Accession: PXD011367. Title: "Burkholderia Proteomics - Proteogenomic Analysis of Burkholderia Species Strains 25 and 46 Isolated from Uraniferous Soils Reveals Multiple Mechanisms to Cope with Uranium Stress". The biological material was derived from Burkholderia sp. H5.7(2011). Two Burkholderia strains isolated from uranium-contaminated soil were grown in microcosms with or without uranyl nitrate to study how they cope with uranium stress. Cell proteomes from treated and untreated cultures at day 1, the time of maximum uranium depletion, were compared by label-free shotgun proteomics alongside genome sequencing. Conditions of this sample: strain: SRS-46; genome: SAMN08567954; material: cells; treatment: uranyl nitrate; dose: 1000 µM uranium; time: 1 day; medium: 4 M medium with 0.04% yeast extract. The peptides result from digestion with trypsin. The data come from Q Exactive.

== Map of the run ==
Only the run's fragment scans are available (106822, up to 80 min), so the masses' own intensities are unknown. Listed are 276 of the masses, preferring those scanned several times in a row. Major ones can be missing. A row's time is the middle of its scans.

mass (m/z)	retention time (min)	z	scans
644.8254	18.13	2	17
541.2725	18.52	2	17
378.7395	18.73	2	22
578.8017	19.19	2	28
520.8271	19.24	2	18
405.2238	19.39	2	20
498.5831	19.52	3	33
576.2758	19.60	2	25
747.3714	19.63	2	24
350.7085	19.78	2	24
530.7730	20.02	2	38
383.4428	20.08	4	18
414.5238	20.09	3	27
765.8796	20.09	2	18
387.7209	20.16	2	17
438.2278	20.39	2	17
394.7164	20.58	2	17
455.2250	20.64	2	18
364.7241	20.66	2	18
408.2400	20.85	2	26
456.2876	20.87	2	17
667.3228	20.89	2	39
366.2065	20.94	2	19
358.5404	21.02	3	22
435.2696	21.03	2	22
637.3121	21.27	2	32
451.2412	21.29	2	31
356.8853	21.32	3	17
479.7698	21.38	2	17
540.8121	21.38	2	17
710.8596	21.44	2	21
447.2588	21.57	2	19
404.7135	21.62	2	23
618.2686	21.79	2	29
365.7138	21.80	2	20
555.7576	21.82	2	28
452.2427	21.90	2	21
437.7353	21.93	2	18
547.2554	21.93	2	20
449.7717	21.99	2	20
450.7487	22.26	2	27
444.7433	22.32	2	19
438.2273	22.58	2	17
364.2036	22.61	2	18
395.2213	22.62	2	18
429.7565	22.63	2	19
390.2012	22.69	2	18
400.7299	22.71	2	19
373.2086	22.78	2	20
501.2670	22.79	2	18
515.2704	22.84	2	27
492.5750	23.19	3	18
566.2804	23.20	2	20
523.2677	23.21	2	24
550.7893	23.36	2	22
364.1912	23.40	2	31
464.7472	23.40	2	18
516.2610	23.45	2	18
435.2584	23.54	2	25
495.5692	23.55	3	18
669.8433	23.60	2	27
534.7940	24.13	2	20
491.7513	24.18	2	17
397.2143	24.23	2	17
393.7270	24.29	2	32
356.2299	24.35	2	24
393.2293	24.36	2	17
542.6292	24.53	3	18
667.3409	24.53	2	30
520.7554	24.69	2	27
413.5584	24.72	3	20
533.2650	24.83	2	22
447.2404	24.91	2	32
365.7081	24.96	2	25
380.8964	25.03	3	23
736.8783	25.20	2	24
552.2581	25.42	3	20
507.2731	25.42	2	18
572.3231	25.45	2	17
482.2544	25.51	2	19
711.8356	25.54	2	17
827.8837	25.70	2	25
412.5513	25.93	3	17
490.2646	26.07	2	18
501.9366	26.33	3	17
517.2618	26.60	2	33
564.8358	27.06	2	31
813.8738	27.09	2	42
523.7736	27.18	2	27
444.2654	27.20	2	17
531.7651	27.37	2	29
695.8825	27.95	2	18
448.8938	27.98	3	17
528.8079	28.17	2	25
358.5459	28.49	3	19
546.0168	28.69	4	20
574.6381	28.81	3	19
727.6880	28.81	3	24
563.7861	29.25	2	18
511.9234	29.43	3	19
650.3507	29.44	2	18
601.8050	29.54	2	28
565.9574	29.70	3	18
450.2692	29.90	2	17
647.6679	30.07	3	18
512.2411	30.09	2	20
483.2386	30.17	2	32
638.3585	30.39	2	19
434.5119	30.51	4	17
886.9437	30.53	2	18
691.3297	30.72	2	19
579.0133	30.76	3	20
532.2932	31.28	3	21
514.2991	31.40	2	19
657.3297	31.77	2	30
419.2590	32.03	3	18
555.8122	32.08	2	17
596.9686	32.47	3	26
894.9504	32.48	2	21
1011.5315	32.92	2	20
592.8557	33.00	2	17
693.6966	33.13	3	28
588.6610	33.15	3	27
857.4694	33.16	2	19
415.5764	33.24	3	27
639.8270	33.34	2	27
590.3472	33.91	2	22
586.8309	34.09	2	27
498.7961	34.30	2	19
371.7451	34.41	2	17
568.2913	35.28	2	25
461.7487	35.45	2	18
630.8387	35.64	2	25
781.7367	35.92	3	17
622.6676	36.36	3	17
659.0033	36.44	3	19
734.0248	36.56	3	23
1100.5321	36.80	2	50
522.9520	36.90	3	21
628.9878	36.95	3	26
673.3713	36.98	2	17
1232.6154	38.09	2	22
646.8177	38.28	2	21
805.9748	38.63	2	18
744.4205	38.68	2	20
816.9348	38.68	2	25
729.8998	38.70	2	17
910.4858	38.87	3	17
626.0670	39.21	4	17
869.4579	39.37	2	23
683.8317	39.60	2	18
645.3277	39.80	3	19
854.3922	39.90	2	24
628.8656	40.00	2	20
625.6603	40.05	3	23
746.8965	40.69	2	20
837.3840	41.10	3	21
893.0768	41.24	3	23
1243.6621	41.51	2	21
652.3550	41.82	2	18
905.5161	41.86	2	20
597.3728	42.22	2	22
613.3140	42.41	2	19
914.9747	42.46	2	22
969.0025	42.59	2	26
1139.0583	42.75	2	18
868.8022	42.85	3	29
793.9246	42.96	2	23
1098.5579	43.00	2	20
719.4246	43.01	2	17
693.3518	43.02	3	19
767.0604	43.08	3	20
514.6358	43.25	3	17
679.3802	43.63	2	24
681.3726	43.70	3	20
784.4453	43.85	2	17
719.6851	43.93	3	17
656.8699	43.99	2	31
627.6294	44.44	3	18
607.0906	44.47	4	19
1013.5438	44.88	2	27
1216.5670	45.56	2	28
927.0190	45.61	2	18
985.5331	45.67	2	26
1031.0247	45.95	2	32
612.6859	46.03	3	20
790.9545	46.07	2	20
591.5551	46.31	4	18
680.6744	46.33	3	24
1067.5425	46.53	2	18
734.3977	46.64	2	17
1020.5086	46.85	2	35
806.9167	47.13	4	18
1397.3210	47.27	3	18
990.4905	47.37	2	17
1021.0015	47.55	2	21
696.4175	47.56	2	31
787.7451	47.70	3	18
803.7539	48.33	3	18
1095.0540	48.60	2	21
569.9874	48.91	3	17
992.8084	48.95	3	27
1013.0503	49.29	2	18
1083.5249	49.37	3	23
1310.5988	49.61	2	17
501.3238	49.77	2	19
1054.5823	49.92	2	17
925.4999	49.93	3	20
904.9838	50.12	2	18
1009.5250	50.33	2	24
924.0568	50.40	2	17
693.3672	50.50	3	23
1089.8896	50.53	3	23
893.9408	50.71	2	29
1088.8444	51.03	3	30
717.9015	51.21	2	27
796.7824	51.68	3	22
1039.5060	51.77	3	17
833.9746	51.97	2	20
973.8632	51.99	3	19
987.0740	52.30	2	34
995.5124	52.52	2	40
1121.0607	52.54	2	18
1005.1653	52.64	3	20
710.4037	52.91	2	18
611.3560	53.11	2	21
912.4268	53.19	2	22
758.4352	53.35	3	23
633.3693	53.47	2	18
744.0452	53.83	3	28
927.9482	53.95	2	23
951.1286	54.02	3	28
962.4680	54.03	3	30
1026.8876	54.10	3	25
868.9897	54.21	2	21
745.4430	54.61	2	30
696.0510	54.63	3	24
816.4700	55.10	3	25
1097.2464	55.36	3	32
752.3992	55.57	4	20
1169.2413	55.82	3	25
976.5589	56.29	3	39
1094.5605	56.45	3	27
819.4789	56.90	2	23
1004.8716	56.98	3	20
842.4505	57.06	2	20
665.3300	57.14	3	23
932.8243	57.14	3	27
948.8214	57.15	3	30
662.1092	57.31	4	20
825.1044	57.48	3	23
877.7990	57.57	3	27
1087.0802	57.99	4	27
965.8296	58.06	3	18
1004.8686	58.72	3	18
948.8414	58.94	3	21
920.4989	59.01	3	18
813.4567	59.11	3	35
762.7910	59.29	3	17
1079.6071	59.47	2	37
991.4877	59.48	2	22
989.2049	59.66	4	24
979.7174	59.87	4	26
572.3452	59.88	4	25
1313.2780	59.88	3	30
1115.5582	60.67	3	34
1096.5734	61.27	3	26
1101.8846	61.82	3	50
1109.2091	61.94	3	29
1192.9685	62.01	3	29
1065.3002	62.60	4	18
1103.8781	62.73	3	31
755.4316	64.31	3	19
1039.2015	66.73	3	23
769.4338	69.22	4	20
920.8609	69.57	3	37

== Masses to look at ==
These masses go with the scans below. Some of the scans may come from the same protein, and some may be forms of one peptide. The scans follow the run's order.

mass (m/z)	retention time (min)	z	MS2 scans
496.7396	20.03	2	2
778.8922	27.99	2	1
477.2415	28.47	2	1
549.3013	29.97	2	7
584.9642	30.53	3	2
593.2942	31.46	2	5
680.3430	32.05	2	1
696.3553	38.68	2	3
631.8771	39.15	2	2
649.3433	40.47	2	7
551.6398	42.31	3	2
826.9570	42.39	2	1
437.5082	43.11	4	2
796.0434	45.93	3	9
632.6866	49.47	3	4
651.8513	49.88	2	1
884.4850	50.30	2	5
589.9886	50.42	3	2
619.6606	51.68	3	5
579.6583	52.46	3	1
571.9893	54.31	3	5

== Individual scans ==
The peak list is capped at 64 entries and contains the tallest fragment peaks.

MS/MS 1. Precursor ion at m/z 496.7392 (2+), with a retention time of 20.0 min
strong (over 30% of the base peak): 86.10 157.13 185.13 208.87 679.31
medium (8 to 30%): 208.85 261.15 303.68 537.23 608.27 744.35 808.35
Labelled peaks: 261.15 [y3] | 537.23 [y5] | 608.27 [y6] | 679.31 [y7] | 808.35 [y8] | 185.13 [b2] | 744.35 [y8-CH4SO] | 157.13 [a2] | 86.10 [imm. L/I]
Proposed peptides:
1. ALEAAM(ox)EGGK, 0.99

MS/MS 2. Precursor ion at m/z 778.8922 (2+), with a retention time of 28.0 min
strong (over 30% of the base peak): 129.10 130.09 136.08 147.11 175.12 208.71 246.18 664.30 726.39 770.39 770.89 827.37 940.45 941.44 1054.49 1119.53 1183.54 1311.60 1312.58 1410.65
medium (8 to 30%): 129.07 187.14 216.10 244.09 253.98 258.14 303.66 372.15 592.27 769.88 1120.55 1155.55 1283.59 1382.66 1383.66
Labelled peaks: 147.11 [y1] | 246.18 [y2] | 216.10 [b2] | 664.30 [b5] | 827.37 [b6] | 940.45 [b7] | 1054.49 [b8] | 1183.54 [b9] | 592.27 [b9++] | 1311.60 [b10] | 1410.65 [b11] | 129.10 [y1-H2O] | 130.09 [y1-NH3] | 1382.66 [a11] | 769.88 [parent-H2O++] | 244.09 [int NE] | 136.08 [imm. Y] | 1383.66 [a11 isotope]
Proposed peptides:
1. SQREYYLNEQVK, 0.99

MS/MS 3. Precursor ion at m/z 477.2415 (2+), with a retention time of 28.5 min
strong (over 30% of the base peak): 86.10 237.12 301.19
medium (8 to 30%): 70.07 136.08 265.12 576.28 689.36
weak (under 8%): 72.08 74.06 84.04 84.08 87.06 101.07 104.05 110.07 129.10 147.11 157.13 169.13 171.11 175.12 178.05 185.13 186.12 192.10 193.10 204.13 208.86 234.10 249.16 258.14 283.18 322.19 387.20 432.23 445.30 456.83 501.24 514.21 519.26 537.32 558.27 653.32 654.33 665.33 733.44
Labelled peaks: 147.11 [y1] | 204.13 [y2] | 301.19 [y3] | 432.23 [y4] | 519.26 [y5] | 576.28 [y6] | 689.36 [y7] | 265.12 [b2] | 129.10 [y1-H2O] | 186.12 [y2-H2O] | 283.18 [y3-H2O] | 558.27 [y6-H2O] | 74.06 [a1] | 237.12 [a2] | 171.11 [int IG] | 258.14 [int IGS] | 70.07 [imm. P] | 84.08 [imm. K-NH3] | 86.10 [imm. L/I] | 104.05 [imm. M] | 136.08 [imm. Y]
Proposed peptides:
1. TYIGSMPGK, 0.99

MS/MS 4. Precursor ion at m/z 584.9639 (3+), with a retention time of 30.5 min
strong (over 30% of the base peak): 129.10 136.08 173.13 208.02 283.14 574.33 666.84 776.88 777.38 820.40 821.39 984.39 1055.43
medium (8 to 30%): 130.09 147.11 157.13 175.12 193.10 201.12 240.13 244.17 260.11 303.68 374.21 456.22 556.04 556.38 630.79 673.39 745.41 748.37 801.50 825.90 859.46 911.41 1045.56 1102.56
Labelled peaks: 175.12 [y1] | 374.21 [y3] | 574.33 [y5] | 673.39 [y6] | 801.50 [y7] | 1045.56 [y9] | 666.84 [y11++] | 748.37 [y12++] | 776.88 [y13++] | 820.40 [y14++] | 201.12 [b2] | 240.13 [b3-H2O] | 173.13 [a2] | 136.08 [imm. Y] | 777.38 [y13++ isotope]
Proposed peptides:
1. LSGYTE(cam)DEKVSIAQR, 0.65

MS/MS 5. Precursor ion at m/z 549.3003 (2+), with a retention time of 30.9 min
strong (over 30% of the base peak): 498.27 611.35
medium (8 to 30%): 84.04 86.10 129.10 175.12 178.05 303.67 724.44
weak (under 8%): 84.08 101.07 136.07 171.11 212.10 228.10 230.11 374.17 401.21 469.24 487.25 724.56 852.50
Labelled peaks: 175.12 [y1] | 401.21 [y3] | 498.27 [y4] | 611.35 [y5] | 724.44 [y6] | 852.50 [y7] | 374.17 [b4] | 487.25 [b5] | 228.10 [b3-H2O] | 469.24 [b5-H2O] | 212.10 [int TQ-H2O] | 230.11 [int TQ] | 84.04 [imm. E-H2O] | 86.10 [imm. L/I] | 101.07 [imm. Q]
Proposed peptides:
1. SGTQLLPPER, 0.99

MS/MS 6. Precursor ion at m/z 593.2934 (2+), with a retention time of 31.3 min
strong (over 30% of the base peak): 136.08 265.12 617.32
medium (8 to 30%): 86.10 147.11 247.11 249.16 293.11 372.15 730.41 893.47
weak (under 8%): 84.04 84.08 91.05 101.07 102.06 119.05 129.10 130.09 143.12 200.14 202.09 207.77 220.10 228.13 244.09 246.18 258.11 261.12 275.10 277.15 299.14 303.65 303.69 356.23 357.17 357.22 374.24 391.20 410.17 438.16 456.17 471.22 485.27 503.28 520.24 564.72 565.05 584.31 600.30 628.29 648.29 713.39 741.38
Compared with scan 2, this peptide measures about 371.20 Da lighter. Shared peaks include that scan's y1 and y2. Shifted by that mass: scan 2's b5 to 293.11 (b2 here), b6 to 456.17 (b3 here).
Labelled peaks: 147.11 [y1] | 246.18 [y2] | 374.24 [y3] | 503.28 [y4] | 617.32 [y5] | 730.41 [y6] | 893.47 [y7] | 293.11 [b2] | 456.17 [b3] | 129.10 [y1-H2O] | 130.09 [y1-NH3] | 356.23 [y3-H2O] | 357.22 [y3-NH3] | 485.27 [y4-H2O] | 600.30 [y5-NH3] | 713.39 [y6-NH3] | 275.10 [b2-H2O] | 438.16 [b3-H2O] | 102.06 [a1] | 265.12 [a2] | 200.14 [int LN-CO] | 228.13 [int LN] | 244.09 [int NE] | 249.16 [int YL-CO] | 258.11 [int EQ] | 277.15 [int YL] | 357.17 [int LNE] | 372.15 [int NEQ] | 391.20 [int YLN] | 471.22 [int NEQV] | 520.24 [int YLNE] | 84.04 [imm. E-H2O] | 84.08 [imm. K-NH3] | 86.10 [imm. L/I] | 101.07 [imm. Q] | 136.08 [imm. Y]
Proposed peptides:
1. EYYLNEQVK, 0.99

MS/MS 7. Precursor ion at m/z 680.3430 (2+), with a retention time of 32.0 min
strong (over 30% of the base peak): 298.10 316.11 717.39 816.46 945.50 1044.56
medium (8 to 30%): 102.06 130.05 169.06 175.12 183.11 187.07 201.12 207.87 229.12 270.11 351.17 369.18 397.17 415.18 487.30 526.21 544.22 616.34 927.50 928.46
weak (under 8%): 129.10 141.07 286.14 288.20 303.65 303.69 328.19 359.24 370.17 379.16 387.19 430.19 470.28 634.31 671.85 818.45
Labelled peaks: 175.12 [y1] | 288.20 [y2] | 359.24 [y3] | 487.30 [y4] | 616.34 [y5] | 717.39 [y6] | 816.46 [y7] | 1044.56 [y9] | 187.07 [b2] | 316.11 [b3] | 544.22 [b5] | 169.06 [b2-H2O] | 298.10 [b3-H2O] | 526.21 [b5-H2O] | 102.06 [a1] | 183.11 [int VT-H2O] | 201.12 [int VT] | 229.12 [int ID] | 328.19 [int IDV] | 415.18 [int GEID] | 430.19 [int TEQA]
Proposed peptides:
1. EGEIDVTEQAIR, 0.98

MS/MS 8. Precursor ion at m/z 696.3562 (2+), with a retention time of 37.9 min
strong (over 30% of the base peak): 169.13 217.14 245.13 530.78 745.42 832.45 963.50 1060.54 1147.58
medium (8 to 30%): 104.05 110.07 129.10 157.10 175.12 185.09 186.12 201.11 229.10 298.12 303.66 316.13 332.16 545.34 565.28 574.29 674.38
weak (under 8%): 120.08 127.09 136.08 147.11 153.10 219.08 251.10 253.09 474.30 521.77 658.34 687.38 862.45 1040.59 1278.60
Labelled peaks: 175.12 [y1] | 474.30 [y4] | 545.34 [y5] | 674.38 [y6] | 745.42 [y7] | 832.45 [y8] | 963.50 [y9] | 1060.54 [y10] | 530.78 [y10++] | 1147.58 [y11] | 574.29 [y11++] | 1278.60 [y12] | 245.13 [b2] | 332.16 [b3] | 521.77 [y10-H2O++] | 565.28 [y11-H2O++] | 217.14 [a2] | 157.10 [int SP-CO] | 185.09 [int SP] | 201.11 [int PM-CO] | 219.08 [int MS] | 229.10 [int PM] | 298.12 [int MSP-H2O] | 316.13 [int MSP] | 104.05 [imm. M]
Proposed peptides:
1. LMSPMSAEATVVR, 0.99

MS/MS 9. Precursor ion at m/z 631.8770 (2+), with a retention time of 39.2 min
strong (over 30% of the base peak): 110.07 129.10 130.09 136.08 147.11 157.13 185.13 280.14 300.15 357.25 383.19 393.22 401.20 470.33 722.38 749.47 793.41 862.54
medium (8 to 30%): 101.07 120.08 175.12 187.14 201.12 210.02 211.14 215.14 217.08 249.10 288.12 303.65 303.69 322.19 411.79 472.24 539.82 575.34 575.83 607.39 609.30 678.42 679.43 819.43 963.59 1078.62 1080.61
Labelled peaks: 147.11 [y1] | 357.25 [y3] | 470.33 [y4] | 607.39 [y5] | 678.42 [y6] | 749.47 [y7] | 862.54 [y8] | 963.59 [y9] | 1078.62 [y10] | 539.82 [y10++] | 575.34 [y11++] | 185.13 [b2] | 300.15 [b3] | 401.20 [b4] | 793.41 [b8] | 129.10 [y1-H2O] | 130.09 [y1-NH3] | 383.19 [b4-H2O] | 157.13 [a2] | 187.14 [int TI-CO] | 211.14 [int LP] | 215.14 [int TI] | 217.08 [int DT] | 280.14 [int AAH] | 288.12 [int ADT] | 393.22 [int IAAH] | 110.07 [imm. H] | 575.83 [y11++ isotope]
Proposed peptides:
1. LADTIAAHLPLK, 0.99

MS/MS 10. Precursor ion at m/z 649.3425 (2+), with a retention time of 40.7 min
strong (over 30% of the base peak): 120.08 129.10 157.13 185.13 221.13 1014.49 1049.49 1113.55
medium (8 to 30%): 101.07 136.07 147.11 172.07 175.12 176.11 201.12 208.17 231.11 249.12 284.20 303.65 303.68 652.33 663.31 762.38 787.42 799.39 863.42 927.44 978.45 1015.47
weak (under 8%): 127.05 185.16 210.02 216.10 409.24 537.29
Labelled peaks: 147.11 [y1] | 409.24 [y3] | 537.29 [y4] | 652.33 [y5] | 799.39 [y6] | 1014.49 [y8] | 1113.55 [y9] | 185.13 [b2] | 284.20 [b3] | 129.10 [y1-H2O] | 157.13 [a2] | 216.10 [int SQ] | 101.07 [imm. Q] | 120.08 [imm. F] | 136.07 [imm. Y]
Proposed peptides:
1. AIVSQFDQYVK, 0.99

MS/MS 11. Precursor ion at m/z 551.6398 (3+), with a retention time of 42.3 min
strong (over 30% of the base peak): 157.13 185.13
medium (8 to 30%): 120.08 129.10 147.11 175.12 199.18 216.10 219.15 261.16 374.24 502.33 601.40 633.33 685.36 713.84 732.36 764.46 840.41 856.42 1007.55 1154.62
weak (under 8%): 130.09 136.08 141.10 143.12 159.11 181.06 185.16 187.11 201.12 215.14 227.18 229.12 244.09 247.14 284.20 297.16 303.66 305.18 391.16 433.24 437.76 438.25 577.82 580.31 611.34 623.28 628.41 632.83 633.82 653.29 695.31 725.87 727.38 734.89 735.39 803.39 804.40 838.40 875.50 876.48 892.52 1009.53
Against scan 10, the neutral mass is about 355.23 Da heavier. Recurring here: scan 10's b2, b3 and y1. Moved by the same mass: scan 10's y3 to 764.46 (y6 here), y4 to 892.52 (y7 here), y5 to 1007.55 (y8 here), y6 to 1154.62 (y9 here).
Labelled peaks: 147.11 [y1] | 261.16 [y2] | 374.24 [y3] | 502.33 [y4] | 601.40 [y5] | 764.46 [y6] | 892.52 [y7] | 1007.55 [y8] | 1154.62 [y9] | 577.82 [y9++] | 685.36 [y11++] | 734.89 [y12++] | 185.13 [b2] | 284.20 [b3] | 129.10 [y1-H2O] | 130.09 [y1-NH3] | 875.50 [y7-NH3] | 438.25 [y7-NH3++] | 632.83 [y10-H2O++] | 633.33 [y10-NH3++] | 725.87 [y12-H2O++] | 157.13 [a2] | 159.11 [int VS-CO] | 187.11 [int VS] | 216.10 [int SQ] | 244.09 [int DQ] | 391.16 [int QFD] | 120.08 [imm. F] | 136.08 [imm. Y] | 735.39 [y12++ isotope]
Proposed peptides:
1. AIVSQFDQYVKLNK, 0.99

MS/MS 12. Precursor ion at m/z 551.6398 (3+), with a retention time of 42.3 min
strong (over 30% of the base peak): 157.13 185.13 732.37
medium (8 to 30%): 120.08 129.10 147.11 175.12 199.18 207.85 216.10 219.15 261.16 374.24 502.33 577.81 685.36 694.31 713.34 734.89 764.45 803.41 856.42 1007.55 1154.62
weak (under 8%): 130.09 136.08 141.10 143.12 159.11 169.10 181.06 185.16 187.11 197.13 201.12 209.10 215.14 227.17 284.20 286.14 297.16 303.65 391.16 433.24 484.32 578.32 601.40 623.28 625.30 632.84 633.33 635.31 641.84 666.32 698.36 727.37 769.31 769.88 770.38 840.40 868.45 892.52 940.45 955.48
Same precursor as scan 11 and at about the same time. Shared peaks include scan 11's y4, y5, y7, y8, y9, y9++, y11++ and y12++.
Labelled peaks: 147.11 [y1] | 261.16 [y2] | 374.24 [y3] | 502.33 [y4] | 601.40 [y5] | 892.52 [y7] | 1007.55 [y8] | 1154.62 [y9] | 577.81 [y9++] | 641.84 [y10++] | 685.36 [y11++] | 734.89 [y12++] | 185.13 [b2] | 284.20 [b3] | 129.10 [y1-H2O] | 130.09 [y1-NH3] | 484.32 [y4-H2O] | 632.84 [y10-H2O++] | 633.33 [y10-NH3++] | 157.13 [a2] | 159.11 [int VS-CO] | 169.10 [int VS-H2O] | 187.11 [int VS] | 216.10 [int SQ] | 391.16 [int QFD] | 120.08 [imm. F] | 136.08 [imm. Y]
Proposed peptides:
1. AIVSQFDQYVKLNK, 0.99

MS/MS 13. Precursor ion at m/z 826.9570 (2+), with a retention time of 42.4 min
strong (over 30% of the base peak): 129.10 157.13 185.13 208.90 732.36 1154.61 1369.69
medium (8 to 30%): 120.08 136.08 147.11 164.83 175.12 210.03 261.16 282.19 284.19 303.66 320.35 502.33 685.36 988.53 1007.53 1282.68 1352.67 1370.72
Same neutral mass as scan 11, in a different charge state and at about the same time. Shared peaks include scan 11's b2, b3, y1, y2, y4, y8, y9 and y11++.
Labelled peaks: 147.11 [y1] | 261.16 [y2] | 502.33 [y4] | 1007.53 [y8] | 1154.61 [y9] | 1282.68 [y10] | 1369.69 [y11] | 685.36 [y11++] | 185.13 [b2] | 284.19 [b3] | 129.10 [y1-H2O] | 1352.67 [y11-NH3] | 157.13 [a2] | 120.08 [imm. F] | 136.08 [imm. Y]
Proposed peptides:
1. AIVSQFDQYVKLNK, 0.99

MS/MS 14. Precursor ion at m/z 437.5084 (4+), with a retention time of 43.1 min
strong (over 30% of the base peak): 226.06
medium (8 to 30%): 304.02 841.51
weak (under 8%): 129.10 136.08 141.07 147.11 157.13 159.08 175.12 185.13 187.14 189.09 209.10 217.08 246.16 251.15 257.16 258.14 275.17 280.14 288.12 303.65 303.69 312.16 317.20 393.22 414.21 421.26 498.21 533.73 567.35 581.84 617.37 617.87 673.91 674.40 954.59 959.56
Relative to scan 9, this peptide measures about 484.27 Da heavier. Shared peaks include scan 9's b2 and y1. Shifted by that mass: scan 9's y3 to 841.51 (y7 here), y4 to 954.59 (y8 here).
Labelled peaks: 147.11 [y1] | 275.17 [y2] | 841.51 [y7] | 421.26 [y7++] | 954.59 [y8] | 581.84 [y10++] | 617.37 [y11++] | 673.91 [y12++] | 185.13 [b2] | 129.10 [y1-H2O] | 257.16 [y2-H2O] | 258.14 [y2-NH3] | 157.13 [a2] | 674.40 [y12++ isotope]
Proposed peptides:
1. LADTIAAHLPLKLDQK, 0.99

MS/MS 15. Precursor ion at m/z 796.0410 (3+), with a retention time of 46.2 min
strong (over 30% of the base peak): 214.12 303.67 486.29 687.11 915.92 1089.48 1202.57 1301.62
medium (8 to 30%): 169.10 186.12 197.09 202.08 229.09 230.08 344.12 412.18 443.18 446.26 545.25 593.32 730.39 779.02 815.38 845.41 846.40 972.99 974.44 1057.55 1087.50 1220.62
Labelled peaks: 446.26 [y4] | 593.32 [y5] | 730.39 [y6] | 845.41 [y7] | 974.44 [y8] | 1089.48 [y9] | 545.25 [y9++] | 1202.57 [y10] | 1301.62 [y11] | 815.38 [y14++] | 915.92 [y16++] | 214.12 [b2] | 443.18 [b4] | 197.09 [b2-NH3] | 186.12 [a2] | 202.08 [int SN] | 229.09 [int NN] | 230.08 [int ND] | 344.12 [int NND]
Proposed peptides:
1. VNNDLSNAEQVLDEDHFGLEK, 0.99

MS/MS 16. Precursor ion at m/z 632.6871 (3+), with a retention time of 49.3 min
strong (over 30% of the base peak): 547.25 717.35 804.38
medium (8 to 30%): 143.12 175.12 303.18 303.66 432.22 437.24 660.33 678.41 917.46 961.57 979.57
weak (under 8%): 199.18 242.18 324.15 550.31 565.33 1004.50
Labelled peaks: 175.12 [y1] | 303.18 [y3] | 432.22 [y4] | 547.25 [y5] | 660.33 [y6] | 717.35 [y7] | 804.38 [y8] | 917.46 [y9] | 1004.50 [y10] | 242.18 [b2] | 565.33 [b5] | 678.41 [b6] | 979.57 [b9] | 961.57 [b9-H2O] | 324.15 [int PPE] | 437.24 [int IPPE]
Proposed peptides:
1. KIPPEILTSLSGIDEAGR, 0.99

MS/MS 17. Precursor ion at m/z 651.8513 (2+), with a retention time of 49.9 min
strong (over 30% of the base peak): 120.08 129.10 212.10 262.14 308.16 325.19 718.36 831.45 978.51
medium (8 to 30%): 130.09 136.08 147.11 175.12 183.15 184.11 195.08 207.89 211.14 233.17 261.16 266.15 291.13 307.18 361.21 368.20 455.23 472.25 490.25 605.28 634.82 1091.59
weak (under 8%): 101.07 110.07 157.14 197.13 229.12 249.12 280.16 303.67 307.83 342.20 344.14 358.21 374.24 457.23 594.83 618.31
Labelled peaks: 147.11 [y1] | 262.14 [y2] | 361.21 [y3] | 490.25 [y4] | 605.28 [y5] | 718.36 [y6] | 831.45 [y7] | 978.51 [y8] | 1091.59 [y9] | 594.83 [y10++] | 212.10 [b2] | 325.19 [b3] | 472.25 [b4] | 129.10 [y1-H2O] | 130.09 [y1-NH3] | 195.08 [b2-NH3] | 307.18 [b3-H2O] | 308.16 [b3-NH3] | 455.23 [b4-NH3] | 184.11 [a2] | 183.15 [int PL-CO] | 211.14 [int PL] | 229.12 [int LD] | 233.17 [int LF-CO] | 261.16 [int LF] | 342.20 [int LLD] | 344.14 [int DEV] | 358.21 [int PLF] | 374.24 [int LFL] | 457.23 [int LDEV] | 120.08 [imm. F]
Proposed peptides:
1. NPLFLLDEVDK, 0.99

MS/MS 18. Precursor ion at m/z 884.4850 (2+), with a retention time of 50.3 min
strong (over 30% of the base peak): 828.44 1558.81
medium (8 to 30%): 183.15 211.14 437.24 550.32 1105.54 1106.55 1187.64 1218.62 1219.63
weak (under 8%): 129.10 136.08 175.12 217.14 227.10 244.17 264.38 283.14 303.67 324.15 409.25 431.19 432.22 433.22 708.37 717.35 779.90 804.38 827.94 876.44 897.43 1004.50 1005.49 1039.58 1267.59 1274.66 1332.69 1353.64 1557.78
Relative to scan 16, the neutral mass is about 128.08 Da lighter. Shared peaks include that scan's y1, y4, y7, y8 and y10. Shifted by that mass: scan 16's b5 to 437.24 (b4 here), b6 to 550.32 (b5 here).
Labelled peaks: 175.12 [y1] | 432.22 [y4] | 717.35 [y7] | 804.38 [y8] | 1004.50 [y10] | 1105.54 [y11] | 1218.62 [y12] | 1557.78 [y15] | 827.94 [y16++] | 211.14 [b2] | 437.24 [b4] | 550.32 [b5] | 183.15 [a2] | 324.15 [int PPE] | 1005.49 [y10 isotope]
Proposed peptides:
1. IPPEILTSLSGIDEAGR, 0.99

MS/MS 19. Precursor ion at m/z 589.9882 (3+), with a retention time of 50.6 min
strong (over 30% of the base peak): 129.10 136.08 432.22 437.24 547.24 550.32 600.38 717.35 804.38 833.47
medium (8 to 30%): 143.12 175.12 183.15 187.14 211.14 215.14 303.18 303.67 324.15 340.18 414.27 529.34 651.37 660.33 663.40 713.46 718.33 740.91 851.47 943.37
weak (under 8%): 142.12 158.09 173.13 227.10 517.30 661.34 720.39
The same neutral mass as scan 18, at another charge and at about the same time. The peaks in common include that scan's b2, b4, b5, y1, y4, y7 and y8.
Labelled peaks: 175.12 [y1] | 303.18 [y3] | 432.22 [y4] | 547.24 [y5] | 660.33 [y6] | 717.35 [y7] | 804.38 [y8] | 211.14 [b2] | 437.24 [b4] | 550.32 [b5] | 663.40 [b6] | 851.47 [b8] | 158.09 [y1-NH3] | 833.47 [b8-H2O] | 183.15 [a2] | 187.14 [int LT-CO] | 215.14 [int LT] | 227.10 [int PE] | 324.15 [int PPE] | 340.18 [int PEI] | 651.37 [int PPEILT]
Proposed peptides:
1. IPPEILTSLSGIDEAGR, 0.99

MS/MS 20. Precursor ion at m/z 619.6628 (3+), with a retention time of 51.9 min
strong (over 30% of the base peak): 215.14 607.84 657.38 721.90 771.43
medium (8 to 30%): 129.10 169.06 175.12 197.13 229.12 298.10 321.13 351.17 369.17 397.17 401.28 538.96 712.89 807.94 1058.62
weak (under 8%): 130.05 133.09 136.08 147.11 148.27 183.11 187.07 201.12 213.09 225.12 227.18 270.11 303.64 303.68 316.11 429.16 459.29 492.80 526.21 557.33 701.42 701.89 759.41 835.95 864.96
Against scan 7, this peptide measures about 497.30 Da heavier. The peaks in common include that scan's b2, b3 and y1.
Labelled peaks: 175.12 [y1] | 401.28 [y3] | 492.80 [y8++] | 607.84 [y10++] | 657.38 [y11++] | 771.43 [y13++] | 835.95 [y14++] | 187.07 [b2] | 316.11 [b3] | 169.06 [b2-H2O] | 298.10 [b3-H2O] | 526.21 [b5-H2O] | 183.11 [int VT-H2O] | 201.12 [int VT] | 227.18 [int II] | 229.12 [int ID]
Proposed peptides:
1. EGEIDVTEQAIRDIIR, 0.99

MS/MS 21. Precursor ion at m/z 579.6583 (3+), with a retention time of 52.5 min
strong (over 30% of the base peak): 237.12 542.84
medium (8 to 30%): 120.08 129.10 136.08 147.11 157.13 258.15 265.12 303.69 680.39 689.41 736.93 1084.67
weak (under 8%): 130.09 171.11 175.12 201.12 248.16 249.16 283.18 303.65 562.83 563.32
Compared with scan 3, this peptide measures about 783.48 Da heavier. The peaks in common include that scan's b2 and y1. Shifted by that mass: scan 3's y3 to 1084.67 (y10 here).
Labelled peaks: 147.11 [y1] | 248.16 [y2] | 689.41 [y6] | 1084.67 [y10] | 542.84 [y10++] | 680.39 [y13++] | 736.93 [y14++] | 265.12 [b2] | 129.10 [y1-H2O] | 130.09 [y1-NH3] | 237.12 [a2] | 171.11 [int IG] | 201.12 [int SL] | 258.15 [int IGS] | 283.18 [int PGK] | 136.08 [imm. Y]
Proposed peptides:
1. TYIGSMPGKILQSLTK, 0.90

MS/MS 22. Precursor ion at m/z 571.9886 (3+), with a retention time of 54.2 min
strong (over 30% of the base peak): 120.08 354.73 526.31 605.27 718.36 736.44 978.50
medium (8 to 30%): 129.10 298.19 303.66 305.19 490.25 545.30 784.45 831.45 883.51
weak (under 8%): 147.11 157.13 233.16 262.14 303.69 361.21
Compared with scan 17, the neutral mass is about 411.26 Da heavier. The peaks in common include that scan's y1, y2, y3, y4, y5, y6, y7 and y8. Shifted by that mass: scan 17's b3 to 736.44 (b7 here), b4 to 883.51 (b8 here).
Labelled peaks: 147.11 [y1] | 262.14 [y2] | 361.21 [y3] | 490.25 [y4] | 605.27 [y5] | 718.36 [y6] | 831.45 [y7] | 978.50 [y8] | 526.31 [b5] | 736.44 [b7] | 883.51 [b8] | 129.10 [a2] | 120.08 [imm. F]
Proposed peptides:
1. VGVRNPLFLLDEVDK, 0.99

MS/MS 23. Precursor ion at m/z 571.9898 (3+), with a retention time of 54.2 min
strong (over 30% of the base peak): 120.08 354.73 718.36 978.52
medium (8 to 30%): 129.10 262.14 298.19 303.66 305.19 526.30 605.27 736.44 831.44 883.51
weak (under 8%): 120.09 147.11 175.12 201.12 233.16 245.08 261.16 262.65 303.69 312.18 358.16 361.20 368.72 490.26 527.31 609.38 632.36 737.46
The same precursor as scan 22 and at about the same time. The peaks in common include scan 22's b8, y1, y2, y3, y5, y6, y7 and y8.
Labelled peaks: 147.11 [y1] | 262.14 [y2] | 361.20 [y3] | 490.26 [y4] | 605.27 [y5] | 718.36 [y6] | 831.44 [y7] | 978.52 [y8] | 526.30 [b5] | 312.18 [b6++] | 736.44 [b7] | 368.72 [b7++] | 883.51 [b8] | 129.10 [a2] | 233.16 [int LF-CO] | 245.08 [int DE] | 261.16 [int LF] | 358.16 [int LDE] | 120.08 [imm. F]
Proposed peptides:
1. VGVRNPLFLLDEVDK, 0.99

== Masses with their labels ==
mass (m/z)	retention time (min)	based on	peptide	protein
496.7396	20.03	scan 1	ALEAAM(ox)EGGK	lon
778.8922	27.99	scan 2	SQREYYLNEQVK	lon
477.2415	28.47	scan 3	TYIGSMPGK	lon
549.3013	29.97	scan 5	SGTQLLPPER	lon
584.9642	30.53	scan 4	LSGYTE(cam)DEKVSIAQR (uncertain)	lon, if the peptide is right
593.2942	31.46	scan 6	EYYLNEQVK	lon
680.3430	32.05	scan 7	EGEIDVTEQAIR	a variant or close relative of lon
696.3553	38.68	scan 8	LMSPMSAEATVVR	lon
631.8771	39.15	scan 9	LADTIAAHLPLK	lon
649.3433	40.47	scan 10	AIVSQFDQYVK	lon
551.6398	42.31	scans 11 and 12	AIVSQFDQYVKLNK	lon
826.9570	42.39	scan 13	AIVSQFDQYVKLNK	lon
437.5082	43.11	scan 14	LADTIAAHLPLKLDQK	lon
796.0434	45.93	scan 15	VNNDLSNAEQVLDEDHFGLEK	lon
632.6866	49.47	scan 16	KIPPEILTSLSGIDEAGR	lon
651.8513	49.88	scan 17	NPLFLLDEVDK	lon
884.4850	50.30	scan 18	IPPEILTSLSGIDEAGR	lon
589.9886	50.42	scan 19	IPPEILTSLSGIDEAGR	lon
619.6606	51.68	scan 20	EGEIDVTEQAIRDIIR	a variant or close relative of lon
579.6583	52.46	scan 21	TYIGSMPGKILQSLTK	lon
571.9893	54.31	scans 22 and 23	VGVRNPLFLLDEVDK	lon

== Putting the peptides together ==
- Scans 1, 2, 3, 5, 6, 7, 8, 9, 10, 11, 12, 13, 14, 15, 16, 17, 18, 19, 20, 21, 22 and 23: 18 peptides of Lon protease (lon, A0AB74DBG3, Burkholderia ubonensis) or of its close relatives. Scan 4 may belong here too.